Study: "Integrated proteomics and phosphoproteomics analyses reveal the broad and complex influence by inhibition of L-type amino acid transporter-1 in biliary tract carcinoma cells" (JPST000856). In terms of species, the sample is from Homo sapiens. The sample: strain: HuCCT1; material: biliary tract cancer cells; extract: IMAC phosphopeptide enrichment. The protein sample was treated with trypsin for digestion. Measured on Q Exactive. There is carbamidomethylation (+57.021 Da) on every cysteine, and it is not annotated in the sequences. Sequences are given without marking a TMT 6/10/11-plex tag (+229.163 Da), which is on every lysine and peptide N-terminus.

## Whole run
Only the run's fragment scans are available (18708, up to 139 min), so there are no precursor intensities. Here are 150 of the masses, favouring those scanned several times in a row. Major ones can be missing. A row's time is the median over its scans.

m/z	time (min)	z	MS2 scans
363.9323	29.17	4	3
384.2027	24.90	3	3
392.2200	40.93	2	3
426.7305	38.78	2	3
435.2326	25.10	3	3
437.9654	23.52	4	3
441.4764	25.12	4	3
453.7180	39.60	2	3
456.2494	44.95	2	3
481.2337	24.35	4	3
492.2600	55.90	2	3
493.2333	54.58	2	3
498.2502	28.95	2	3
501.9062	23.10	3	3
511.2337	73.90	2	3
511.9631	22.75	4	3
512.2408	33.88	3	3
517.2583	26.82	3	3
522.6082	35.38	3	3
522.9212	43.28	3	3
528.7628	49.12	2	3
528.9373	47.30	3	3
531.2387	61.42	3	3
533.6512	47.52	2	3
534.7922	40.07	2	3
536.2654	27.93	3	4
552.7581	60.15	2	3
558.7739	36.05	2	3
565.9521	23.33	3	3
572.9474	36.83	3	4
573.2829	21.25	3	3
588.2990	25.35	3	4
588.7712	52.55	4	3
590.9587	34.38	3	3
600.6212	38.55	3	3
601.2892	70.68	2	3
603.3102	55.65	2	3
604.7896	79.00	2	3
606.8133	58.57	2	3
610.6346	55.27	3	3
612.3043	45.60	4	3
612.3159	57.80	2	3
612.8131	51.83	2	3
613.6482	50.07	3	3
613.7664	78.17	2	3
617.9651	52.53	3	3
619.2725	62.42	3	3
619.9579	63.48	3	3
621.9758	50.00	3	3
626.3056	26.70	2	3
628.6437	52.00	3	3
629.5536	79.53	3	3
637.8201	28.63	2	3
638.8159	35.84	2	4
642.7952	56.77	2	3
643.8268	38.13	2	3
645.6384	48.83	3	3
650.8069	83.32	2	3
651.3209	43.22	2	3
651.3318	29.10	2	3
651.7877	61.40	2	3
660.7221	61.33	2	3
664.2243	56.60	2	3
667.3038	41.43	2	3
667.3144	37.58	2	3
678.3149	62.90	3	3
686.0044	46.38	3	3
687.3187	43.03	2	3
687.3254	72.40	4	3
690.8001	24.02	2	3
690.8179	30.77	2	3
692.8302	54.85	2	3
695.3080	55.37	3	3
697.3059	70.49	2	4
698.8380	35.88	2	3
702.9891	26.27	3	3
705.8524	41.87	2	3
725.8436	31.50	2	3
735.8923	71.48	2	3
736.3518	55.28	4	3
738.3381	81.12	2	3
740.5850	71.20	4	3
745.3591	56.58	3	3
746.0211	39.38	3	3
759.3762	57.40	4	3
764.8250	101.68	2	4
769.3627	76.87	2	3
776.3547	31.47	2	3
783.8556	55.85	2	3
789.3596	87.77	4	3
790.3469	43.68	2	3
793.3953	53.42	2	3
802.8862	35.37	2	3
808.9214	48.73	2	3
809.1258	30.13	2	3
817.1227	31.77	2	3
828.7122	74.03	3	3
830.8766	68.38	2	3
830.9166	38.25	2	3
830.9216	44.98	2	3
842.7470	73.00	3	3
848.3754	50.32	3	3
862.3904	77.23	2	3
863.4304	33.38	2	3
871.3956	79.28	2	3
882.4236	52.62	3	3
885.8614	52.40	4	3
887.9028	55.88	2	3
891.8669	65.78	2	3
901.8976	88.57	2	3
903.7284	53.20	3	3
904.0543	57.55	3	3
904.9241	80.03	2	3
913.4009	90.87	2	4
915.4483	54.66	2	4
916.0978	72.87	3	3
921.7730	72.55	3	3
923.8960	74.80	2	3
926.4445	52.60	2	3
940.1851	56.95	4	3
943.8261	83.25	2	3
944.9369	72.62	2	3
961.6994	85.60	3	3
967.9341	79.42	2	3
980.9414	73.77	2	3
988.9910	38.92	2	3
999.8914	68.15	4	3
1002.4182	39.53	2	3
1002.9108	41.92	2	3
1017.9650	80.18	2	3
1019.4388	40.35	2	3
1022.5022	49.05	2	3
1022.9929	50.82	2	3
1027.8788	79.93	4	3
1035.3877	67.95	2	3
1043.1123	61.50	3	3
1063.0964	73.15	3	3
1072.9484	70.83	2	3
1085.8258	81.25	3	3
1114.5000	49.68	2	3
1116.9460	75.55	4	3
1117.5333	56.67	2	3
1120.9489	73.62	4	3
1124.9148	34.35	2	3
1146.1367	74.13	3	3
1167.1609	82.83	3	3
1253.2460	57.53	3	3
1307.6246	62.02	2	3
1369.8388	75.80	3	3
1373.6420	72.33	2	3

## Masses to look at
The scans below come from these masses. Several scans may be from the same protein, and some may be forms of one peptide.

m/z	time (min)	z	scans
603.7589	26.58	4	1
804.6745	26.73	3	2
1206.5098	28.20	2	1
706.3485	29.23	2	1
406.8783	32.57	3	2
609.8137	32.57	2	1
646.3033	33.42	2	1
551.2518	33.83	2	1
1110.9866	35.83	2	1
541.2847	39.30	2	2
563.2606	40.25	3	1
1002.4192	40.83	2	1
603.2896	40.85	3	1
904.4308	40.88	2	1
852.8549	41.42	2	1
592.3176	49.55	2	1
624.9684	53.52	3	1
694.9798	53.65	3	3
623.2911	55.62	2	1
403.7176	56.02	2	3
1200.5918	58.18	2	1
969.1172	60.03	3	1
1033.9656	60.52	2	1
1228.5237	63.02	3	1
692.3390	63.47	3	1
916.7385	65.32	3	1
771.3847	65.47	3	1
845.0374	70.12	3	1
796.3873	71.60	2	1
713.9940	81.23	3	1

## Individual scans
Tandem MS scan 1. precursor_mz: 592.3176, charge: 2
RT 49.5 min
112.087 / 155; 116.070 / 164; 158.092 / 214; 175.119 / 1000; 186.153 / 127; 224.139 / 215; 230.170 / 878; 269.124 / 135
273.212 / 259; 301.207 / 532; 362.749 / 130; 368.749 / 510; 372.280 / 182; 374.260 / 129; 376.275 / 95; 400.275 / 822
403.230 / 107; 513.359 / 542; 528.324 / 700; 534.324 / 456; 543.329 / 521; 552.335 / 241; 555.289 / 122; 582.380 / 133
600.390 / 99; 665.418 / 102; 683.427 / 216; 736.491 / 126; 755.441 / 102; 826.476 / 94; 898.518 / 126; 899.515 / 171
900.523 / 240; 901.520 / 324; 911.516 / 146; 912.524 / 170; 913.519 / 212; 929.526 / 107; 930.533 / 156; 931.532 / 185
Proposed peptide: AVIST(ph)VER, 0.90 or AVIS(ph)TVER, 0.05
Too few site-determining ions to place the modification firmly.
Fragment assignments (best match):
y1	175.119
y3	403.230
b1	301.207
b2	400.275
b3	513.359
b4	600.390
y1-NH3	158.092
b4-H2O	582.380
b5-H3PO4	683.427
a1	273.212
a2	372.280
precursor-H3PO4++	543.329
immonium R-NH3	112.087
intact tag	230.170

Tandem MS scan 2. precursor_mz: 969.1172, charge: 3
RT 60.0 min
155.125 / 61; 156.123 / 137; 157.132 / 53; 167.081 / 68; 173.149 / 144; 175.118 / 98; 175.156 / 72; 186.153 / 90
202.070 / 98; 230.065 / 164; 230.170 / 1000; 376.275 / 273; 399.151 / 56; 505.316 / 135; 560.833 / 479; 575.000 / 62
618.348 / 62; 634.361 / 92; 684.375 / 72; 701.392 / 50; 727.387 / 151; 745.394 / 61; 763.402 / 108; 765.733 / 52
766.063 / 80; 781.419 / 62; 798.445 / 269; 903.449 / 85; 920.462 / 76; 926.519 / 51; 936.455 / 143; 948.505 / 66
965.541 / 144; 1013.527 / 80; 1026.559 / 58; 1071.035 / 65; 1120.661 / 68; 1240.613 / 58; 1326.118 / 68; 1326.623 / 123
Proposed peptide: DQPDGS(ph)SLSPAQSPSQSQPPAASSLR via the M+1 peak, 0.20 or DQPDGSSLS(ph)PAQSPSQSQPPAASSLR via the M+1 peak, 0.15 or DQPDGSS(ph)LSPAQSPSQSQPPAASSLR via the M+1 peak, 0.10 or DQPDGSSLSPAQS(ph)PSQSQPPAASSLR via the M+1 peak, 0.05
Too few site-determining ions to place the modification firmly.
Fragment assignments (best match):
y1	175.118
y7	701.392
y8	798.445
y10	1013.527
y8-NH3	781.419
intact tag	230.170

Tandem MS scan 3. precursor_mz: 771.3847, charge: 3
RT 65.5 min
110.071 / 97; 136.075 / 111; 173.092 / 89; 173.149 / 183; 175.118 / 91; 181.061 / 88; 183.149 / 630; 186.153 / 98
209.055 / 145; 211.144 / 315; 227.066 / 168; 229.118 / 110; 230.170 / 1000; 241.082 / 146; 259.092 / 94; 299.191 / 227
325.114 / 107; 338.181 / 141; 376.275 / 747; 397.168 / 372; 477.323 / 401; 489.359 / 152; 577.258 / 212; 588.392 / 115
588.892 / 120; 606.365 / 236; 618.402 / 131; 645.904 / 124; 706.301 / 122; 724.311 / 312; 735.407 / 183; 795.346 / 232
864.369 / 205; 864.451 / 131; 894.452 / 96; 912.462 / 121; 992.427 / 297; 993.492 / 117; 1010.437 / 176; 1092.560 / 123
Proposed peptide: S(ph)PTEASQPIVEEEETK, 0.99
Fragment assignments:
y1	376.275
y2	477.323
y3	606.365
y4	735.407
y5	864.451
y6	993.492
y7	1092.560
b1	397.168
b4	724.311
b5	795.346
b7	1010.437
b3-H2O	577.258
b4-H2O	706.301
b6-H2O	864.369
b7-H3PO4	912.462
b7-H2O	992.427
internal-PI-CO	183.149
internal-PI	211.144
internal-VE	229.118
internal-EE-H2O	241.082
internal-EE	259.092
intact tag	230.170

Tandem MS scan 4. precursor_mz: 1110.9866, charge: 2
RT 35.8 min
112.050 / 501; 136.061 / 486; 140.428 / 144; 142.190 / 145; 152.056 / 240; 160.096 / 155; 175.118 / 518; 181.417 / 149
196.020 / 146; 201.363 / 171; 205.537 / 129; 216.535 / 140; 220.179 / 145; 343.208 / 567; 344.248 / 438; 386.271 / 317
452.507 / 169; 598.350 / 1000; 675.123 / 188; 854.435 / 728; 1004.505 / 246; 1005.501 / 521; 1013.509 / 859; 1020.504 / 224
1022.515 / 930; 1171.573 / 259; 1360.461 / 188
Proposed peptide: RPDHSGGS(ph)PS(ph)PPTSEPAR, 0.85
Fragment assignments:
y1	175.118
y3	343.208
y8	854.435
b1	386.271
b3	598.350
y10-H3PO4	1020.504
b8-H3PO4	1005.501

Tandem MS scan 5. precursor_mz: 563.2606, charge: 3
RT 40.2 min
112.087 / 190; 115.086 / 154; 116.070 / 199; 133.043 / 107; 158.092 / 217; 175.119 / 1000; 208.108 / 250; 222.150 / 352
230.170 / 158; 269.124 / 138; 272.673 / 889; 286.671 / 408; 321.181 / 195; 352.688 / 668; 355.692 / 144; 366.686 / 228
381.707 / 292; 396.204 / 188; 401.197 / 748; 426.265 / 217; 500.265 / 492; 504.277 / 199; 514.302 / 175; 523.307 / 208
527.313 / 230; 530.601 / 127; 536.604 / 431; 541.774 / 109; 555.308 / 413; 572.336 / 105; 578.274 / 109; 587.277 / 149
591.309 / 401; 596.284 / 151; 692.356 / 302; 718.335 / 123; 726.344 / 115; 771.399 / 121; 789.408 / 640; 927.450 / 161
Proposed peptide: GRECS(ph)PTSSLER, 0.99
Fragment assignments:
y1	175.119
y4	504.277
y5	591.309
y6	692.356
y7	789.408
b2++	222.150
b3	572.336
b3++	286.671
b4++	366.686
y1-NH3	158.092
y7-H2O	771.399
b2-NH3	426.265
b3-NH3	555.308
b5-H3PO4++	401.197
b9-H3PO4++	587.277
precursor-H3PO4+++	530.601
immonium R-NH3	112.087
immonium C(cam)	133.043
intact tag	230.170

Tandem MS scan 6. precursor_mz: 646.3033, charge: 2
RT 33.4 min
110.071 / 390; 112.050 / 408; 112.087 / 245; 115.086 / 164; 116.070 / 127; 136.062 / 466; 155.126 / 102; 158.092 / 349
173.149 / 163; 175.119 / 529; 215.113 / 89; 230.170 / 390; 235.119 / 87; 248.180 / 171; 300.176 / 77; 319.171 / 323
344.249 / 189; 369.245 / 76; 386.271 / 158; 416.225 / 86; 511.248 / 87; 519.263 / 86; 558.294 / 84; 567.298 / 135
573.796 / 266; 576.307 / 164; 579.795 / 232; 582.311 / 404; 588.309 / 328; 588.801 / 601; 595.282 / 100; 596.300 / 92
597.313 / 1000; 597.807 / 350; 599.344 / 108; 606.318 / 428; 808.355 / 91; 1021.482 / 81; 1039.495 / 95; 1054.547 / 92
Proposed peptide: NHDLS(ph)PGSR, 0.98
Fragment assignments:
y1	175.119
y3	319.171
y4	416.225
b3	596.300
y1-NH3	158.092
precursor-H3PO4++	597.313
immonium H	110.071
immonium R-NH3	112.087
intact tag	230.170

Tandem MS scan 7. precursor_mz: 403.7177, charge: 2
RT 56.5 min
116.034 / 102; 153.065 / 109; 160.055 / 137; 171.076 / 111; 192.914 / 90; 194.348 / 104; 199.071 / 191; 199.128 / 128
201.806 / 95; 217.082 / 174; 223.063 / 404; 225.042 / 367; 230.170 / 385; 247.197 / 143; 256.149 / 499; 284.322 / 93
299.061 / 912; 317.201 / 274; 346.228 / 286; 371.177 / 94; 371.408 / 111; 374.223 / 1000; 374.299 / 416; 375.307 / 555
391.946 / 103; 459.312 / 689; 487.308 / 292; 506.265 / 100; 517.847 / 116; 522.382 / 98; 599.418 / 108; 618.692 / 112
Proposed peptide: not identified

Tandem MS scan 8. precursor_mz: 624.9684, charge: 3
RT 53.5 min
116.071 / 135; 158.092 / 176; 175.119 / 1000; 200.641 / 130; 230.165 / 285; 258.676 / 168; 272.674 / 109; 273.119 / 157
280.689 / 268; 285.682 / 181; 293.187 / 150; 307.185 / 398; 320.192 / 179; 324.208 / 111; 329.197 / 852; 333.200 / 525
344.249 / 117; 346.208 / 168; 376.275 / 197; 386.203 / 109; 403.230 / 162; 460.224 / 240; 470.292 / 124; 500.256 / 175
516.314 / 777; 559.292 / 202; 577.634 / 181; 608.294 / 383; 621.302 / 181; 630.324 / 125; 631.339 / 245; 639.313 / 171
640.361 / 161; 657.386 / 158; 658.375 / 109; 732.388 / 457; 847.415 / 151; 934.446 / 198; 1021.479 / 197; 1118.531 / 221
Proposed peptide: RTT(ph)SPSSDTDLLDR, 0.50 or RTTS(ph)PSSDTDLLDR, 0.40 or RT(ph)TSPSSDTDLLDR, 0.10
Too few site-determining ions to place the modification firmly.
Fragment assignments (best match):
y1	175.119
y3	403.230
y4	516.314
y5	631.339
y6	732.388
y7	847.415
y8	934.446
y9	1021.479
y10	1118.531
y1-NH3	158.092
y2-NH3	273.119
y3-NH3	386.203
b2-NH3	470.292
b3-H3PO4++	285.682
b4-H3PO4	657.386
b4-H3PO4++	329.197

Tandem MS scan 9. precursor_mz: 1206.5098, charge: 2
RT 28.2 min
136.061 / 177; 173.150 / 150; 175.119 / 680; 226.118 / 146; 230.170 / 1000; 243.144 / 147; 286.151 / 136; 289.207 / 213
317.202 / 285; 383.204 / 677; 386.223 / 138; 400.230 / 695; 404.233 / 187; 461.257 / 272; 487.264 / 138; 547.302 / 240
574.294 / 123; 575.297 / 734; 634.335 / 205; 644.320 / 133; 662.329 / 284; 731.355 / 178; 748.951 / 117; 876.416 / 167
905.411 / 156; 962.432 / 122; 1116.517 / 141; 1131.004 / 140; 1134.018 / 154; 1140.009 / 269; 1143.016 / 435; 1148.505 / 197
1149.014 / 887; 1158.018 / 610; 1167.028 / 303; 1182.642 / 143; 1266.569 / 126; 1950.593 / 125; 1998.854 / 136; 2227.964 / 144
Proposed peptide: SSGNSS(ph)SSGSGSGSTSAGSSSPGAR, 0.25 or SSGNSSS(ph)SGSGSGSTSAGSSSPGAR, 0.15 or SSGNSSSSGS(ph)GSGSTSAGSSSPGAR, 0.15 or SSGNSSSS(ph)GSGSGSTSAGSSSPGAR, 0.15
Too few site-determining ions to place the modification firmly.
Fragment assignments (best match):
y1	175.119
y4	400.230
y5	487.264
y6	574.294
y10	876.416
b1	317.202
b2	404.233
b3	461.257
b4	575.297
b5	662.329
y3-NH3	286.151
y4-NH3	383.204
b2-H2O	386.223
b5-H2O	644.320
b6-H3PO4	731.355
b8-H3PO4	905.411
b9-H3PO4	962.432
a1	289.207
a4	547.302
a5	634.335
internal-PGA	226.118
intact tag	230.170

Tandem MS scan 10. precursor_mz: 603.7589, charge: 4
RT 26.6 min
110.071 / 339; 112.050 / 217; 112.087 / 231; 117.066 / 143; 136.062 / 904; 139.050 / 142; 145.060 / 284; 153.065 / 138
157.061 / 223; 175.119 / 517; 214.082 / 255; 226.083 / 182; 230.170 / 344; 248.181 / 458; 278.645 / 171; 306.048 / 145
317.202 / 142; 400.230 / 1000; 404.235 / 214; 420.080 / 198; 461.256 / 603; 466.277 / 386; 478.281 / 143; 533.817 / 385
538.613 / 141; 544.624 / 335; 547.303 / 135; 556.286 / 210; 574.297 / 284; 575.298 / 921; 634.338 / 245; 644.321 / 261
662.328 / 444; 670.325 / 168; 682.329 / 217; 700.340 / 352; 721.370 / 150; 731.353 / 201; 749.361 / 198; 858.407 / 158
Proposed peptide: SSGNSSSSGSGSGSTSAGSSS(ph)PGAR, 0.70 or SSGNSSSSGSGSGSTSAGSS(ph)SPGAR, 0.10 or SSGNSSSSGSGSGSTSAGS(ph)SSPGAR, 0.10
Too few site-determining ions to place the modification firmly.
Fragment assignments (best match):
y1	175.119
y4	400.230
b1	317.202
b2	404.235
b3	461.256
b4	575.298
b5	662.328
b6	749.361
y6-H3PO4	556.286
y6-H3PO4++	278.645
y8-H3PO4	700.340
y10-H3PO4	858.407
b5-H2O	644.321
b6-H2O	731.353
a4	547.303
a5	634.338
a6	721.370
internal-SG-CO	117.066
internal-SG	145.060
immonium R-NH3	112.087
intact tag	230.170

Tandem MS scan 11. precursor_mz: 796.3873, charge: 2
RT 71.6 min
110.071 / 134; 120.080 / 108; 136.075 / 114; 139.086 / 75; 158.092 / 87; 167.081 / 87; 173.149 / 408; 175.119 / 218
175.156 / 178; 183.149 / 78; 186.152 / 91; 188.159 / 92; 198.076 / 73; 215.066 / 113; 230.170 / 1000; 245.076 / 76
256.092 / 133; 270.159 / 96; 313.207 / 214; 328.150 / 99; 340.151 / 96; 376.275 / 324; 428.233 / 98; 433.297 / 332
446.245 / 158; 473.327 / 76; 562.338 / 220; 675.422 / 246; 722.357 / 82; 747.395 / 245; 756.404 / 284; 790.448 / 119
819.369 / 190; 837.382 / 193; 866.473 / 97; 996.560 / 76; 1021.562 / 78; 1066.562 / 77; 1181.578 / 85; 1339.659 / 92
Proposed peptide: T(ph)DFEDIEGK, 0.99
Fragment assignments:
y1	376.275
y2	433.297
y3	562.338
y4	675.422
y5	790.448
y7	1066.562
y8	1181.578
b2-H3PO4	428.233
b5-H3PO4	819.369
precursor-H3PO4++	747.395
immonium F	120.080
intact tag	230.170

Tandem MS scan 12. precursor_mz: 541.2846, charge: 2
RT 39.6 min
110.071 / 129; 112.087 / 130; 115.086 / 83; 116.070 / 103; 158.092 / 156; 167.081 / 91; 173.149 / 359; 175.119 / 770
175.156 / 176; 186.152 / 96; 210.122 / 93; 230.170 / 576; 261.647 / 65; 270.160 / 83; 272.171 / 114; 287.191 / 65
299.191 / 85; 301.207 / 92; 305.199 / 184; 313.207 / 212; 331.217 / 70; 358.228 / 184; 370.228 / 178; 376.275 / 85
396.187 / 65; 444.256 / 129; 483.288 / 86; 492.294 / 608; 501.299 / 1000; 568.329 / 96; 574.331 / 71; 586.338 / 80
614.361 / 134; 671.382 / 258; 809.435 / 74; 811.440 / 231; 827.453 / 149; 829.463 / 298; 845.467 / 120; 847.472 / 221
Proposed peptide: T(ph)PSAAAVR, 0.55 or T(ph)PGTLQR, 0.40
More than one sequence is compatible with the scan.
Fragment assignments (best match):
y1	175.119
y6	574.331
y7	671.382
y1-NH3	158.092
b4-H3PO4	568.329
precursor-H3PO4++	492.294
immonium R-NH3	112.087
intact tag	230.170

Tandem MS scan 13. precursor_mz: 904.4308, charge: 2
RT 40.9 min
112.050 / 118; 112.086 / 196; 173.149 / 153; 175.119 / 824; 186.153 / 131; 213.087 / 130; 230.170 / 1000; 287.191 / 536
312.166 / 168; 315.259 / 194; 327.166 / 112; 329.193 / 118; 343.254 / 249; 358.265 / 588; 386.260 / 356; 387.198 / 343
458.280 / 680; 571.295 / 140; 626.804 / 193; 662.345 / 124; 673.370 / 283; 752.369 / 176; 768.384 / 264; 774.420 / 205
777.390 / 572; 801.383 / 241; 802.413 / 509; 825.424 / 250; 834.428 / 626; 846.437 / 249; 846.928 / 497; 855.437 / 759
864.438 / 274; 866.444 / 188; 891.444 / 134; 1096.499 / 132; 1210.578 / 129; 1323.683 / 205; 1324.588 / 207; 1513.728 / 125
Proposed peptide: LDSQEPGRQT(ph)PDR, 0.99
Fragment assignments:
y1	175.119
y3	387.198
b1	343.254
b2	458.280
b4	673.370
b5	802.413
y11-H3PO4++	626.804
b10-H3PO4	1323.683
b10-H3PO4++	662.345
b12-H3PO4++	768.384
a1	315.259
a5	774.420
precursor-H3PO4++	855.437
immonium R-NH3	112.086
intact tag	230.170

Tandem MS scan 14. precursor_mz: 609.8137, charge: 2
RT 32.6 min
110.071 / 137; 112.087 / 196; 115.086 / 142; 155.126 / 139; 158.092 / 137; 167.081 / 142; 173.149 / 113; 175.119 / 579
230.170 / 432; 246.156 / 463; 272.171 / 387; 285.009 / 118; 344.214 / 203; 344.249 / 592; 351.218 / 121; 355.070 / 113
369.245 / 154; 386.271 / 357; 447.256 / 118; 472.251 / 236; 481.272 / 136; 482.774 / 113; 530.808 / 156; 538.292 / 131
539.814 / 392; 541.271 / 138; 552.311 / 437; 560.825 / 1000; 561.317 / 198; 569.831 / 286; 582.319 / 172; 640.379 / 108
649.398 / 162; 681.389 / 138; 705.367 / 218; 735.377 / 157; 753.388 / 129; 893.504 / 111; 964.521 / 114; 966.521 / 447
Proposed peptide: NHTVVS(ph)PR, 0.95 or RPPS(ph)PEAR, 0.05
More than one sequence is compatible with the scan.
Fragment assignments (best match):
y1	175.119
y2	272.171
b1	344.214
b2	481.272
b3	582.319
b4	681.389
y1-NH3	158.092
y6-H3PO4	640.379
precursor-H3PO4++	560.825
immonium H	110.071
immonium R-NH3	112.087
intact tag	230.170

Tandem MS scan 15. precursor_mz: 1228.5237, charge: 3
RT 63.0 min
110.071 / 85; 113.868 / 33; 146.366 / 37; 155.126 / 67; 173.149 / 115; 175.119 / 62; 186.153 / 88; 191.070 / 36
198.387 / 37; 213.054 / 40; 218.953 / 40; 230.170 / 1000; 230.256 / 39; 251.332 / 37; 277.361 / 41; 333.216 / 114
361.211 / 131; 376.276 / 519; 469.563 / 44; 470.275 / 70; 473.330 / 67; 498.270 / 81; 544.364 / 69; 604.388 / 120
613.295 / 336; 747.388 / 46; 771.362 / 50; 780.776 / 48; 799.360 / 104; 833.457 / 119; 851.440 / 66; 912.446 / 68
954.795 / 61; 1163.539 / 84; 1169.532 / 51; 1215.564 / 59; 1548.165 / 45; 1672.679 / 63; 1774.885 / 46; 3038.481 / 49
Proposed peptide: MHDGELEEQEEDDEKS(ph)DS(ph)EGGDLDK, 0.90
Fragment assignments:
y1	376.276
y3	604.388
y6	833.457
b1	361.211
b2	498.270
b3	613.295
b5	799.360
b6	912.446
a1	333.216
a2	470.275
a5	771.362
immonium H	110.071
intact tag	230.170

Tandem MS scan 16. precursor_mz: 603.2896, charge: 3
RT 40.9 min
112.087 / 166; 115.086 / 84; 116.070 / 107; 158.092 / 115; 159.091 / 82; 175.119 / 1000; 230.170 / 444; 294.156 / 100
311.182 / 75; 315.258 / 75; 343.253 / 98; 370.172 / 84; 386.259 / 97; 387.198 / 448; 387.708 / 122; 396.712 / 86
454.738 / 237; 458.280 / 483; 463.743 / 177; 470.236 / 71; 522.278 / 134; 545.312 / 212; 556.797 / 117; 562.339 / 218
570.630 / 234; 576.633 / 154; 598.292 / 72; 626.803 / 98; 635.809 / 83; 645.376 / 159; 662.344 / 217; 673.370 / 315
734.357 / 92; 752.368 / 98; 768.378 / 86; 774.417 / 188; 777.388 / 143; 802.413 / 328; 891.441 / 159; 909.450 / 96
The same neutral mass as scan 13, at another charge and at about the same time. The peaks in common include scan 13's b1, b2, b4, b5, y1 and y3.
Proposed peptide: LDSQEPGRQT(ph)PDR, 0.99
Fragment assignments:
y1	175.119
y3	387.198
b1	343.253
b2	458.280
b3	545.312
b4	673.370
b5	802.413
b8++	556.797
y1-NH3	158.092
y3-NH3	370.172
y4-H3PO4	470.236
y5-H3PO4	598.292
y8-H3PO4++	454.738
y11-H3PO4++	626.803
b10-H3PO4++	662.344
b12-H3PO4++	768.378
a1	315.258
a4	645.376
a5	774.417
precursor-H3PO4+++	570.630
internal-PGR	311.182
immonium R-NH3	112.087
intact tag	230.170

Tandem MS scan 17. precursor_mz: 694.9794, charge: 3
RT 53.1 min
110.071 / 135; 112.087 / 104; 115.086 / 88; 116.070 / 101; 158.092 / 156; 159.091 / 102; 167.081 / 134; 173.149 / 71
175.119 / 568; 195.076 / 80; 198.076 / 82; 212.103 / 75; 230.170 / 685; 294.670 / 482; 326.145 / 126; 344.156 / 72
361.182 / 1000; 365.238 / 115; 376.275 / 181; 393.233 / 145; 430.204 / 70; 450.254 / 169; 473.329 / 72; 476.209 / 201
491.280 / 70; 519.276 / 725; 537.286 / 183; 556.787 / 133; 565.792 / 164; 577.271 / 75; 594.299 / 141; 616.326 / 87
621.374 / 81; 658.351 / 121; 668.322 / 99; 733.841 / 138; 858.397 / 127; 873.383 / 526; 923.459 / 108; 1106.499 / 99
Proposed peptide: M(ox)ETEADAPS(ph)PAPSLGER, 0.35 or M(ox)ET(ph)EADAPSPAPSLGER, 0.25 or YGS(ph)PPQRDPNWNGER via the M+1 peak, 0.20
Fragment assignments (best match):
y1	175.119
y3	361.182
y6	658.351
y1-NH3	158.092
y3-NH3	344.156
immonium R-NH3	112.087
intact tag	230.170

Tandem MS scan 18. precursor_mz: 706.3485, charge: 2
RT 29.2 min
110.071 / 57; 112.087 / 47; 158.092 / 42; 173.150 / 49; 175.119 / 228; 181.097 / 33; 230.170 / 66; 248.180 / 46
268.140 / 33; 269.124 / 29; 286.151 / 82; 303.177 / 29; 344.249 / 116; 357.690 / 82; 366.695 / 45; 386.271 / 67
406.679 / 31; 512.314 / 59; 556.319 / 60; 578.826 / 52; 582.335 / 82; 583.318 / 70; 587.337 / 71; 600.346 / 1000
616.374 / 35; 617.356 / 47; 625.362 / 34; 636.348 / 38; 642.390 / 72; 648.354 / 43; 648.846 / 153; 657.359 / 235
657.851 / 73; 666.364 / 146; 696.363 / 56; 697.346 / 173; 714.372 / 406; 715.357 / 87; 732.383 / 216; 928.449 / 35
Proposed peptide: RGS(ph)SDPTVQR, 0.60 or RGSS(ph)DPTVQR, 0.30
Too few site-determining ions to place the modification firmly.
Fragment assignments (best match):
y1	175.119
y2	303.177
y5	600.346
b1	386.271
b5++	406.679
y1-NH3	158.092
y2-NH3	286.151
y5-H2O	582.335
y5-NH3	583.318
y9-H3PO4	928.449
b3-H3PO4	512.314
b5-H3PO4	714.372
b5-H3PO4++	357.690
precursor-H3PO4++	657.359
precursor-H2O++	697.346
immonium R-NH3	112.087
intact tag	230.170

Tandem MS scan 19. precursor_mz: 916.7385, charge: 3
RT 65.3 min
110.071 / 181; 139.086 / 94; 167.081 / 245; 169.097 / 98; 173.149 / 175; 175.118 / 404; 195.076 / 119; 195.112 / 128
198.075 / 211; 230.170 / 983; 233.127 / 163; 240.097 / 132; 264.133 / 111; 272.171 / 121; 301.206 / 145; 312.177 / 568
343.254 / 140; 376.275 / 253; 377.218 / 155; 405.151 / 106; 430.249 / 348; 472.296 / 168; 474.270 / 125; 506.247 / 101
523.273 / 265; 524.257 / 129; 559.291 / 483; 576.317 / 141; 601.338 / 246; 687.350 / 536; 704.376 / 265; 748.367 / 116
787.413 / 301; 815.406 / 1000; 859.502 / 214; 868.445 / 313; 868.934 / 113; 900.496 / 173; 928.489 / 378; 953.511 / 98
Proposed peptide: AEEQQLPPPLS(ph)PPS(ph)PST(ph)PNHR, 0.30 or AEEQQLPPPLSPPS(ph)PS(ph)T(ph)PNHR, 0.20 or AEEQQLPPPLS(ph)PPSPS(ph)T(ph)PNHR, 0.20 or AEEQQLPPPLS(ph)PPS(ph)PS(ph)TPNHR, 0.10
Too few site-determining ions to place the modification firmly.
Fragment assignments (best match):
y1	175.118
y2	312.177
y4	523.273
b1	301.206
b2	430.249
b3	559.291
b4	687.350
b5	815.406
b6	928.489
y4-NH3	506.247
a5	787.413
a6	900.496
internal-PP	195.112
immonium H	110.071
intact tag	230.170

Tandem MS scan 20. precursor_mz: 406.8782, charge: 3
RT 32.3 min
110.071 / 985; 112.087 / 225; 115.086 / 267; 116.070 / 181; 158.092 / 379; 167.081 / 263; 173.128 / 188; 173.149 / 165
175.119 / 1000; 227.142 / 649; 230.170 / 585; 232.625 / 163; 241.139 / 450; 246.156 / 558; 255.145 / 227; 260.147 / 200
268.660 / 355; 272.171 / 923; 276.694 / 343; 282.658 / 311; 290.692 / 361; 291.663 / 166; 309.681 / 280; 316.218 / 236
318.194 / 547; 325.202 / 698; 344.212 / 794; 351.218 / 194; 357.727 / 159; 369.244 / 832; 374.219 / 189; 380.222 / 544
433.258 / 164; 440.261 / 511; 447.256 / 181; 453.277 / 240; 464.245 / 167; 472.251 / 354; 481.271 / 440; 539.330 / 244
The same neutral mass as scan 14, at another charge and at about the same time. Shared peaks include that scan's b1, b2, y1 and y2.
Proposed peptide: NHTVVS(ph)PR, 0.99
Fragment assignments:
y1	175.119
y2	272.171
b1	344.212
b2	481.271
b2++	241.139
b3++	291.663
y1-NH3	158.092
y2-NH3	255.145
y4-H3PO4	440.261
y5-H3PO4	539.330
b2-NH3	464.245
b2-NH3++	232.625
b3-H2O++	282.658
a1	316.218
a2	453.277
precursor-H3PO4+++	374.219
immonium H	110.071
immonium R-NH3	112.087
intact tag	230.170

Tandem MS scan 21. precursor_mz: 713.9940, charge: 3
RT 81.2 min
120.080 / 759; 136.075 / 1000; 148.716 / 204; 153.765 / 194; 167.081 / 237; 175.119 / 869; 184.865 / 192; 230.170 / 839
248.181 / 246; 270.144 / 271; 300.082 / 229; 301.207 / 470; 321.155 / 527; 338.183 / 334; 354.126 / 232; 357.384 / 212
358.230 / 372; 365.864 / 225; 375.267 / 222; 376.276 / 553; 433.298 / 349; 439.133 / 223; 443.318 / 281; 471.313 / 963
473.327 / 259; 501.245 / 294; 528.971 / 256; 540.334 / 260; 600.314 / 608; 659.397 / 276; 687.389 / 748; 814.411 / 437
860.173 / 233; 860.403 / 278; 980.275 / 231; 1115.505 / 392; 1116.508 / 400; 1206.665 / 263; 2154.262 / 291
Proposed peptide: AGLSEEDDS(ph)LVDVYYR, 0.95
Fragment assignments:
y1	175.119
y2	338.183
y3	501.245
y4	600.314
y6	814.411
b1	301.207
b2	358.230
b3	471.313
b5	687.389
y2-NH3	321.155
b4-H2O	540.334
b9-H3PO4	1115.505
a3	443.318
a5	659.397
immonium Y	136.075
intact tag	230.170
b9-H3PO4 isotope	1116.508

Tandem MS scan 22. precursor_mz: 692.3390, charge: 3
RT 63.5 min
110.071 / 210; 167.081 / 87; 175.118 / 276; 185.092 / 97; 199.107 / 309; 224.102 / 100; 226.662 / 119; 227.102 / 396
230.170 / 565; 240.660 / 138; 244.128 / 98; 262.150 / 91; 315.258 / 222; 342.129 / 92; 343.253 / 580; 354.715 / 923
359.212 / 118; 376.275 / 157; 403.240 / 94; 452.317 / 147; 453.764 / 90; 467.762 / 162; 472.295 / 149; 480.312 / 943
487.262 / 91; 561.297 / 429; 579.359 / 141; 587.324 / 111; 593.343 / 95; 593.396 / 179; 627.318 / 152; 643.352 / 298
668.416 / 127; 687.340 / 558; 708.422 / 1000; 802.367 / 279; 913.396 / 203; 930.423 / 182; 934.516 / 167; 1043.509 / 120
Proposed peptide: IHIDPEIQDGS(ph)PTTSR, 0.99
Fragment assignments:
y1	175.118
y2	262.150
y5	561.297
b1	343.253
b2	480.312
b2++	240.660
b3	593.396
b4	708.422
b4++	354.715
b5++	403.240
b6	934.516
b6++	467.762
y7-H3PO4	687.340
y8-H3PO4	802.367
y9-H3PO4	930.423
y10-H3PO4	1043.509
a1	315.258
a2	452.317
internal-PT	199.107
internal-PE	227.102
internal-DPE	342.129
immonium H	110.071
intact tag	230.170

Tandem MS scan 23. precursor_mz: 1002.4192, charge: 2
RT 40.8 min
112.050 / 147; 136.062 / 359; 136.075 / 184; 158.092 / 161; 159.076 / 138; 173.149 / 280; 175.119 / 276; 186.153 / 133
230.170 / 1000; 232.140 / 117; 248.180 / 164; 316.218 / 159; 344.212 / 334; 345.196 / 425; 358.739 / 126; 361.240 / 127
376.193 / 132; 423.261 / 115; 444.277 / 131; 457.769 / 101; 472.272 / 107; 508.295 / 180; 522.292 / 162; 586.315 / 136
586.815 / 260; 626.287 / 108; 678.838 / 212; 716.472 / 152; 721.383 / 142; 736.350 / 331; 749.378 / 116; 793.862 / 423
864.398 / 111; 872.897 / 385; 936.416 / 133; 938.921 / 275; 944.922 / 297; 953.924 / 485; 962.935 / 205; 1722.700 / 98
Proposed peptide: NQGGYGGSSSSS(ph)SYGSGR, 0.25 or NQGGYGGS(ph)SSSSSYGSGR, 0.20 or NQGGYGGSS(ph)SSSSYGSGR, 0.15 or NQGGYGGSSS(ph)SSSYGSGR, 0.15
Too few site-determining ions to place the modification firmly.
Fragment assignments (best match):
y1	175.119
y2	232.140
y4	376.193
y6	626.287
b1	344.212
b2	472.272
b4	586.315
b5	749.378
y1-NH3	158.092
a1	316.218
a2	444.277
a5	721.383
immonium Y	136.075
intact tag	230.170

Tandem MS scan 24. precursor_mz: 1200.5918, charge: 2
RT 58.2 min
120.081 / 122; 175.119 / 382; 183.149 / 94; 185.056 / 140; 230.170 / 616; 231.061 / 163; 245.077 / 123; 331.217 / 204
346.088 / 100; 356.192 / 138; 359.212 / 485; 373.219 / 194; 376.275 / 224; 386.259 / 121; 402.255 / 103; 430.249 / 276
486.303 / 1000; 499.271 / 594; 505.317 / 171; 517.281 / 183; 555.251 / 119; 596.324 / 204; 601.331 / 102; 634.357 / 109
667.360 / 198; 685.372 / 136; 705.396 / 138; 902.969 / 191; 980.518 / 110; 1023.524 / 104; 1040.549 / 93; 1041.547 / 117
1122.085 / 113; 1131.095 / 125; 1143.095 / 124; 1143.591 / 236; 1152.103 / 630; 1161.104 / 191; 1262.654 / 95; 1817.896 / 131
Proposed peptide: EAS(ph)PAPLAQGEPGREDLPTR, 0.99
Fragment assignments:
y1	175.119
y3	373.219
y4	486.303
y5	601.331
y9	1040.549
b1	359.212
b2	430.249
y3-NH3	356.192
y9-NH3	1023.524
b3-H3PO4	499.271
b4-H3PO4	596.324
b5-H3PO4	667.360
b11-H3PO4	1262.654
a1	331.217
a2	402.255
internal-ED	245.077
internal-PGRED	555.251
intact tag	230.170
y9 isotope	1041.547

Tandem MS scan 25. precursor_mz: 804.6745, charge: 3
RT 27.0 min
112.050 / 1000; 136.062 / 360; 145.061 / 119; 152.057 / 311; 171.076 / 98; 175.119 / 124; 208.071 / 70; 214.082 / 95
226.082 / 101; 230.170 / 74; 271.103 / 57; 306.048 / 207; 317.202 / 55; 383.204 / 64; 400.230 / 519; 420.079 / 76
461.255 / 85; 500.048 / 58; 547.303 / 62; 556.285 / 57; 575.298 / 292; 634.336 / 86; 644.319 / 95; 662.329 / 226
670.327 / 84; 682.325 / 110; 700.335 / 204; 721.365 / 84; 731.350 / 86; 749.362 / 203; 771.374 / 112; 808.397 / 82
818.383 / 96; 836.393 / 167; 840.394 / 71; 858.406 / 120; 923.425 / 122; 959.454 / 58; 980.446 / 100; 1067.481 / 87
Proposed peptide: SSGNSSSSGSGSGSTSAGSSS(ph)PGAR, 0.80 or SSGNSSSSGSGSGSTSAGSS(ph)SPGAR, 0.15
Too few site-determining ions to place the modification firmly.
Fragment assignments (best match):
y1	175.119
y4	400.230
b1	317.202
b3	461.255
b4	575.298
b5	662.329
b6	749.362
b7	836.393
b8	923.425
b9	980.446
b10	1067.481
y4-NH3	383.204
y6-H3PO4	556.285
y8-H3PO4	700.335
y9-H3PO4	771.374
y10-H3PO4	858.406
y11-H3PO4	959.454
b5-H2O	644.319
b6-H2O	731.350
b7-H2O	818.383
a4	547.303
a5	634.336
a6	721.365
a7	808.397
internal-SG	145.061
intact tag	230.170

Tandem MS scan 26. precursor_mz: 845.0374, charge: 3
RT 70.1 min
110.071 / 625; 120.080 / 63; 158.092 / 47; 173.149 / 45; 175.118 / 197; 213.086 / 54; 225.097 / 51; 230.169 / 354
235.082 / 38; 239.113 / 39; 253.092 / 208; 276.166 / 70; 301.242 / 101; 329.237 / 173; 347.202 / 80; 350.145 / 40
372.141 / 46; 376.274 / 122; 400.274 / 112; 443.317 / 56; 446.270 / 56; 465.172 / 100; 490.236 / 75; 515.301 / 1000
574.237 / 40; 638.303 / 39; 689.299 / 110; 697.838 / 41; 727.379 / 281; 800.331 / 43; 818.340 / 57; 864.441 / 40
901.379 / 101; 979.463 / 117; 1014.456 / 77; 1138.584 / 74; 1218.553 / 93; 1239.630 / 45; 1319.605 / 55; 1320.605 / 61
Proposed peptide: VADPDHDHTGFLT(ph)EY(ph)VATR, 0.99
Fragment assignments:
y1	175.118
y2	276.166
y3	347.202
y4	446.270
y5	689.299
y6	818.340
b1	329.237
b2	400.274
b3	515.301
b5	727.379
b6	864.441
b7	979.463
b7++	490.236
y1-NH3	158.092
y6-H2O	800.331
y7-H3PO4	901.379
y8-H3PO4	1014.456
y10-H3PO4	1218.553
y11-H3PO4	1319.605
a1	301.242
internal-DP	213.086
internal-DH-CO	225.097
internal-HT	239.113
internal-DH	253.092
internal-PDH	350.145
internal-DPDH	465.172
immonium H	110.071
immonium F	120.080
intact tag	230.169
y11-H3PO4 isotope	1320.605

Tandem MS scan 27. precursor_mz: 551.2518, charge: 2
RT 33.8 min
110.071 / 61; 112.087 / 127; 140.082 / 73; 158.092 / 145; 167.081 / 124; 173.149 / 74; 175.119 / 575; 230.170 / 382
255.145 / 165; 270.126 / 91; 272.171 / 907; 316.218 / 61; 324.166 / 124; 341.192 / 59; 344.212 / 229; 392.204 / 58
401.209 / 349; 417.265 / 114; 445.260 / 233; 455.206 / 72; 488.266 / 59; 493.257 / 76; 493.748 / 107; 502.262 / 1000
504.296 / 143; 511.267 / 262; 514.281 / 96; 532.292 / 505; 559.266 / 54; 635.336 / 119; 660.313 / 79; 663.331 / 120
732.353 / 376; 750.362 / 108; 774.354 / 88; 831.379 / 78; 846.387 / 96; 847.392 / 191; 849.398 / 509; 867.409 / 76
Proposed peptide: NTSMS(ph)PR, 0.99
Fragment assignments:
y1	175.119
y2	272.171
b1	344.212
b2	445.260
b3	532.292
b4	663.331
y1-NH3	158.092
y2-NH3	255.145
y3-H3PO4	341.192
y5-H3PO4	559.266
y6-H3PO4	660.313
b3-H2O	514.281
b5-H3PO4	732.353
a1	316.218
a2	417.265
a3	504.296
a4	635.336
precursor-H3PO4++	502.262
immonium R-NH3	112.087
intact tag	230.170

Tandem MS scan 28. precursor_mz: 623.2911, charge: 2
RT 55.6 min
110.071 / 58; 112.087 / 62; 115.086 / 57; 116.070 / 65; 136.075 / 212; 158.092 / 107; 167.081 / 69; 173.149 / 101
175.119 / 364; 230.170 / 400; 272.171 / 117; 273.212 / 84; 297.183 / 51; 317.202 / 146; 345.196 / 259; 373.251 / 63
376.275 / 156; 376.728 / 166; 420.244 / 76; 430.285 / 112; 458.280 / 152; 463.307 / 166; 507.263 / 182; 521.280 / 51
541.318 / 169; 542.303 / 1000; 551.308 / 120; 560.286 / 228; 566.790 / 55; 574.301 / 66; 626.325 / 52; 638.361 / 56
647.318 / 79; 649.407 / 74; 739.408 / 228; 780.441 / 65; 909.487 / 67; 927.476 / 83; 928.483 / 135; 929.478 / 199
Proposed peptide: DLM(ox)LS(ph)GER, 0.90
Fragment assignments:
y1	175.119
b1	345.196
b2	458.280
y1-NH3	158.092
b3-CH4SO	541.318
a1	317.202
a2	430.285
precursor-H3PO4++	574.301
immonium R-NH3	112.087
intact tag	230.170

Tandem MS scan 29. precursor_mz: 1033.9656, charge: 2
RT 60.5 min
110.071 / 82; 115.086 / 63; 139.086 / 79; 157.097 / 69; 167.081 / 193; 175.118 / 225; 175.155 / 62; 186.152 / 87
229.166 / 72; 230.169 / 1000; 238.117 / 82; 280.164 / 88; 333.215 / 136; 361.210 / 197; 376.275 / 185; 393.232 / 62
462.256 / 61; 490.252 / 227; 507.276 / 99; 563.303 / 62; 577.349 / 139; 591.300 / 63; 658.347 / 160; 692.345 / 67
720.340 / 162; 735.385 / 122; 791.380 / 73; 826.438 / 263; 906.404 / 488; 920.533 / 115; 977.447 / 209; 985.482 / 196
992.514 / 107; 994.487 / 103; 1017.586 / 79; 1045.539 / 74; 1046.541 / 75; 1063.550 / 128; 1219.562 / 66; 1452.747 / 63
Proposed peptide: METEADAPS(ph)PAPSLGER, 0.99
Fragment assignments:
y1	175.118
y6	658.347
y8	826.438
b1	361.210
b2	490.252
b3	591.300
b4	720.340
b5	791.380
b6	906.404
b7	977.447
y10-H3PO4	992.514
y11-H3PO4	1063.550
a1	333.215
a2	462.256
a3	563.303
a4	692.345
intact tag	230.169

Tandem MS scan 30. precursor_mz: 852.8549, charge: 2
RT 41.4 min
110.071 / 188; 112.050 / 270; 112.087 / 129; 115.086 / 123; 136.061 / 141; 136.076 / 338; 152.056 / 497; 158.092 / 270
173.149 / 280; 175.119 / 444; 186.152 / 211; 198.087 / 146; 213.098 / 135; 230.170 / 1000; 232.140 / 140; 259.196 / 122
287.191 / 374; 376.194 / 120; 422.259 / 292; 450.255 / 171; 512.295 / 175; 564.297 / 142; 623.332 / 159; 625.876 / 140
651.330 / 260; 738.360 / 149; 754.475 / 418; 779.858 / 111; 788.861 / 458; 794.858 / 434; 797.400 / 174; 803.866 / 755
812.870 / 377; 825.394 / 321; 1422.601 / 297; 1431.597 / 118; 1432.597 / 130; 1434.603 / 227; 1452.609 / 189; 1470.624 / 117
Proposed peptide: GYGGSSSSS(ph)SYGSGR, 0.40 or GYGGSSSSSS(ph)YGSGR, 0.25 or GYGGSSSS(ph)SSYGSGR, 0.20 or GYGGSSSSSSY(ph)GSGR, 0.10
Too few site-determining ions to place the modification firmly.
Fragment assignments (best match):
y1	175.119
y2	232.140
y4	376.194
b1	287.191
b2	450.255
b4	564.297
b5	651.330
b6	738.360
b7	825.394
y1-NH3	158.092
a1	259.196
a2	422.259
a5	623.332
a7	797.400
precursor-H3PO4++	803.866
immonium R-NH3	112.087
immonium Y	136.076
intact tag	230.170

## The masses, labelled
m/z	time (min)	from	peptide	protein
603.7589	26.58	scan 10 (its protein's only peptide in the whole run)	SSGNSSSSGSGSGSTSAGSSS(ph)PGAR (site uncertain)	ASPH (rests on one peptide)
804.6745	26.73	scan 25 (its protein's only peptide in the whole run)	SSGNSSSSGSGSGSTSAGSSS(ph)PGAR (site uncertain)	ASPH (rests on one peptide)
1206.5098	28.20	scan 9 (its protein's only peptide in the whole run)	SSGNSS(ph)SSGSGSGSTSAGSSSPGAR (only a guess)	ASPH, if the peptide is right (rests on one peptide)
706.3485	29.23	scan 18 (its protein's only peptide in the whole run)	RGS(ph)SDPTVQR (site uncertain)	CLEC16A (rests on one peptide)
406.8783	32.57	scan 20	NHTVVS(ph)PR	POLQ
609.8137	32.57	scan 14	NHTVVS(ph)PR	POLQ
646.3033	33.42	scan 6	NHDLS(ph)PGSR	POLQ
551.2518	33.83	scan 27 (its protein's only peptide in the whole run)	NTSMS(ph)PR	UBE2J1 (rests on one peptide)
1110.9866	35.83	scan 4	RPDHSGGS(ph)PS(ph)PPTSEPAR	SNIP1
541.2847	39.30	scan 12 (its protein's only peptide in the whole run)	T(ph)PSAAAVR (uncertain)	CDCA5, if the peptide is right (rests on one peptide)
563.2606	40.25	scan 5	GRECS(ph)PTSSLER	PHRF1
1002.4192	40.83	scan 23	NQGGYGGSSSSS(ph)SYGSGR (only a guess)	HNRNPA1 (or a close relative), if the peptide is right
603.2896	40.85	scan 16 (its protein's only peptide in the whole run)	LDSQEPGRQT(ph)PDR	CXorf38 (rests on one peptide)
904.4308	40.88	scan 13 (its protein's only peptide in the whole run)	LDSQEPGRQT(ph)PDR	CXorf38 (rests on one peptide)
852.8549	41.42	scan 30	GYGGSSSSS(ph)SYGSGR (site uncertain)	HNRNPA1 (or a close relative)
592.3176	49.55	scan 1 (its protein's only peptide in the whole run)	AVIST(ph)VER (site uncertain)	EPS8L1 (rests on one peptide)
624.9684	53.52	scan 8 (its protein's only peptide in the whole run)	RTT(ph)SPSSDTDLLDR (site uncertain)	PHF12 (rests on one peptide)
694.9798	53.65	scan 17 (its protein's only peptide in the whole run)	M(ox)ETEADAPS(ph)PAPSLGER (only a guess)	CHD3, if the peptide is right (rests on one peptide)
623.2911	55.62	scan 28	DLM(ox)LS(ph)GER	BRCA1
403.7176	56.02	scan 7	unknown	-
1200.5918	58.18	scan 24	EAS(ph)PAPLAQGEPGREDLPTR	PHRF1
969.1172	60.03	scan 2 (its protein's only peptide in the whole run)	DQPDGS(ph)SLSPAQSPSQSQPPAASSLR via the M+1 peak (only a guess)	MPRIP, if the peptide is right (rests on one peptide)
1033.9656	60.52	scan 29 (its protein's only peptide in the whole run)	METEADAPS(ph)PAPSLGER	CHD3 (rests on one peptide)
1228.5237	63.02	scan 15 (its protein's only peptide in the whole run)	MHDGELEEQEEDDEKS(ph)DS(ph)EGGDLDK	MDN1 (rests on one peptide)
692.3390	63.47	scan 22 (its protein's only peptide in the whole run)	IHIDPEIQDGS(ph)PTTSR	PDLIM4 (rests on one peptide)
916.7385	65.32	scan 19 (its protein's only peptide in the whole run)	AEEQQLPPPLS(ph)PPS(ph)PST(ph)PNHR (site uncertain)	MPRIP (rests on one peptide)
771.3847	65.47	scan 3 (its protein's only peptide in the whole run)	S(ph)PTEASQPIVEEEETK	DDX47 (rests on one peptide)
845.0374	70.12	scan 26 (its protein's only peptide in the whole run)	VADPDHDHTGFLT(ph)EY(ph)VATR	MAPK1 (rests on one peptide)
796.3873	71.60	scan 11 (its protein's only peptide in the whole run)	T(ph)DFEDIEGK	STAG2 (rests on one peptide)
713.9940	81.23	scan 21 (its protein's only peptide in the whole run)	AGLSEEDDS(ph)LVDVYYR	PDCD11 (rests on one peptide)

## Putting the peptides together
- Scans 5 and 24: 2 peptides of PHD and RING finger domain-containing protein 1 (PHRF1, Q9P1Y6). These scans cover residues 1120-1131 and 1200-1219 of its 1649 residues.
- Scans 6, 14 and 20: 2 peptides of DNA polymerase theta (POLQ, O75417). These scans cover residues 1582-1589 and 1782-1790 of its 2590 residues.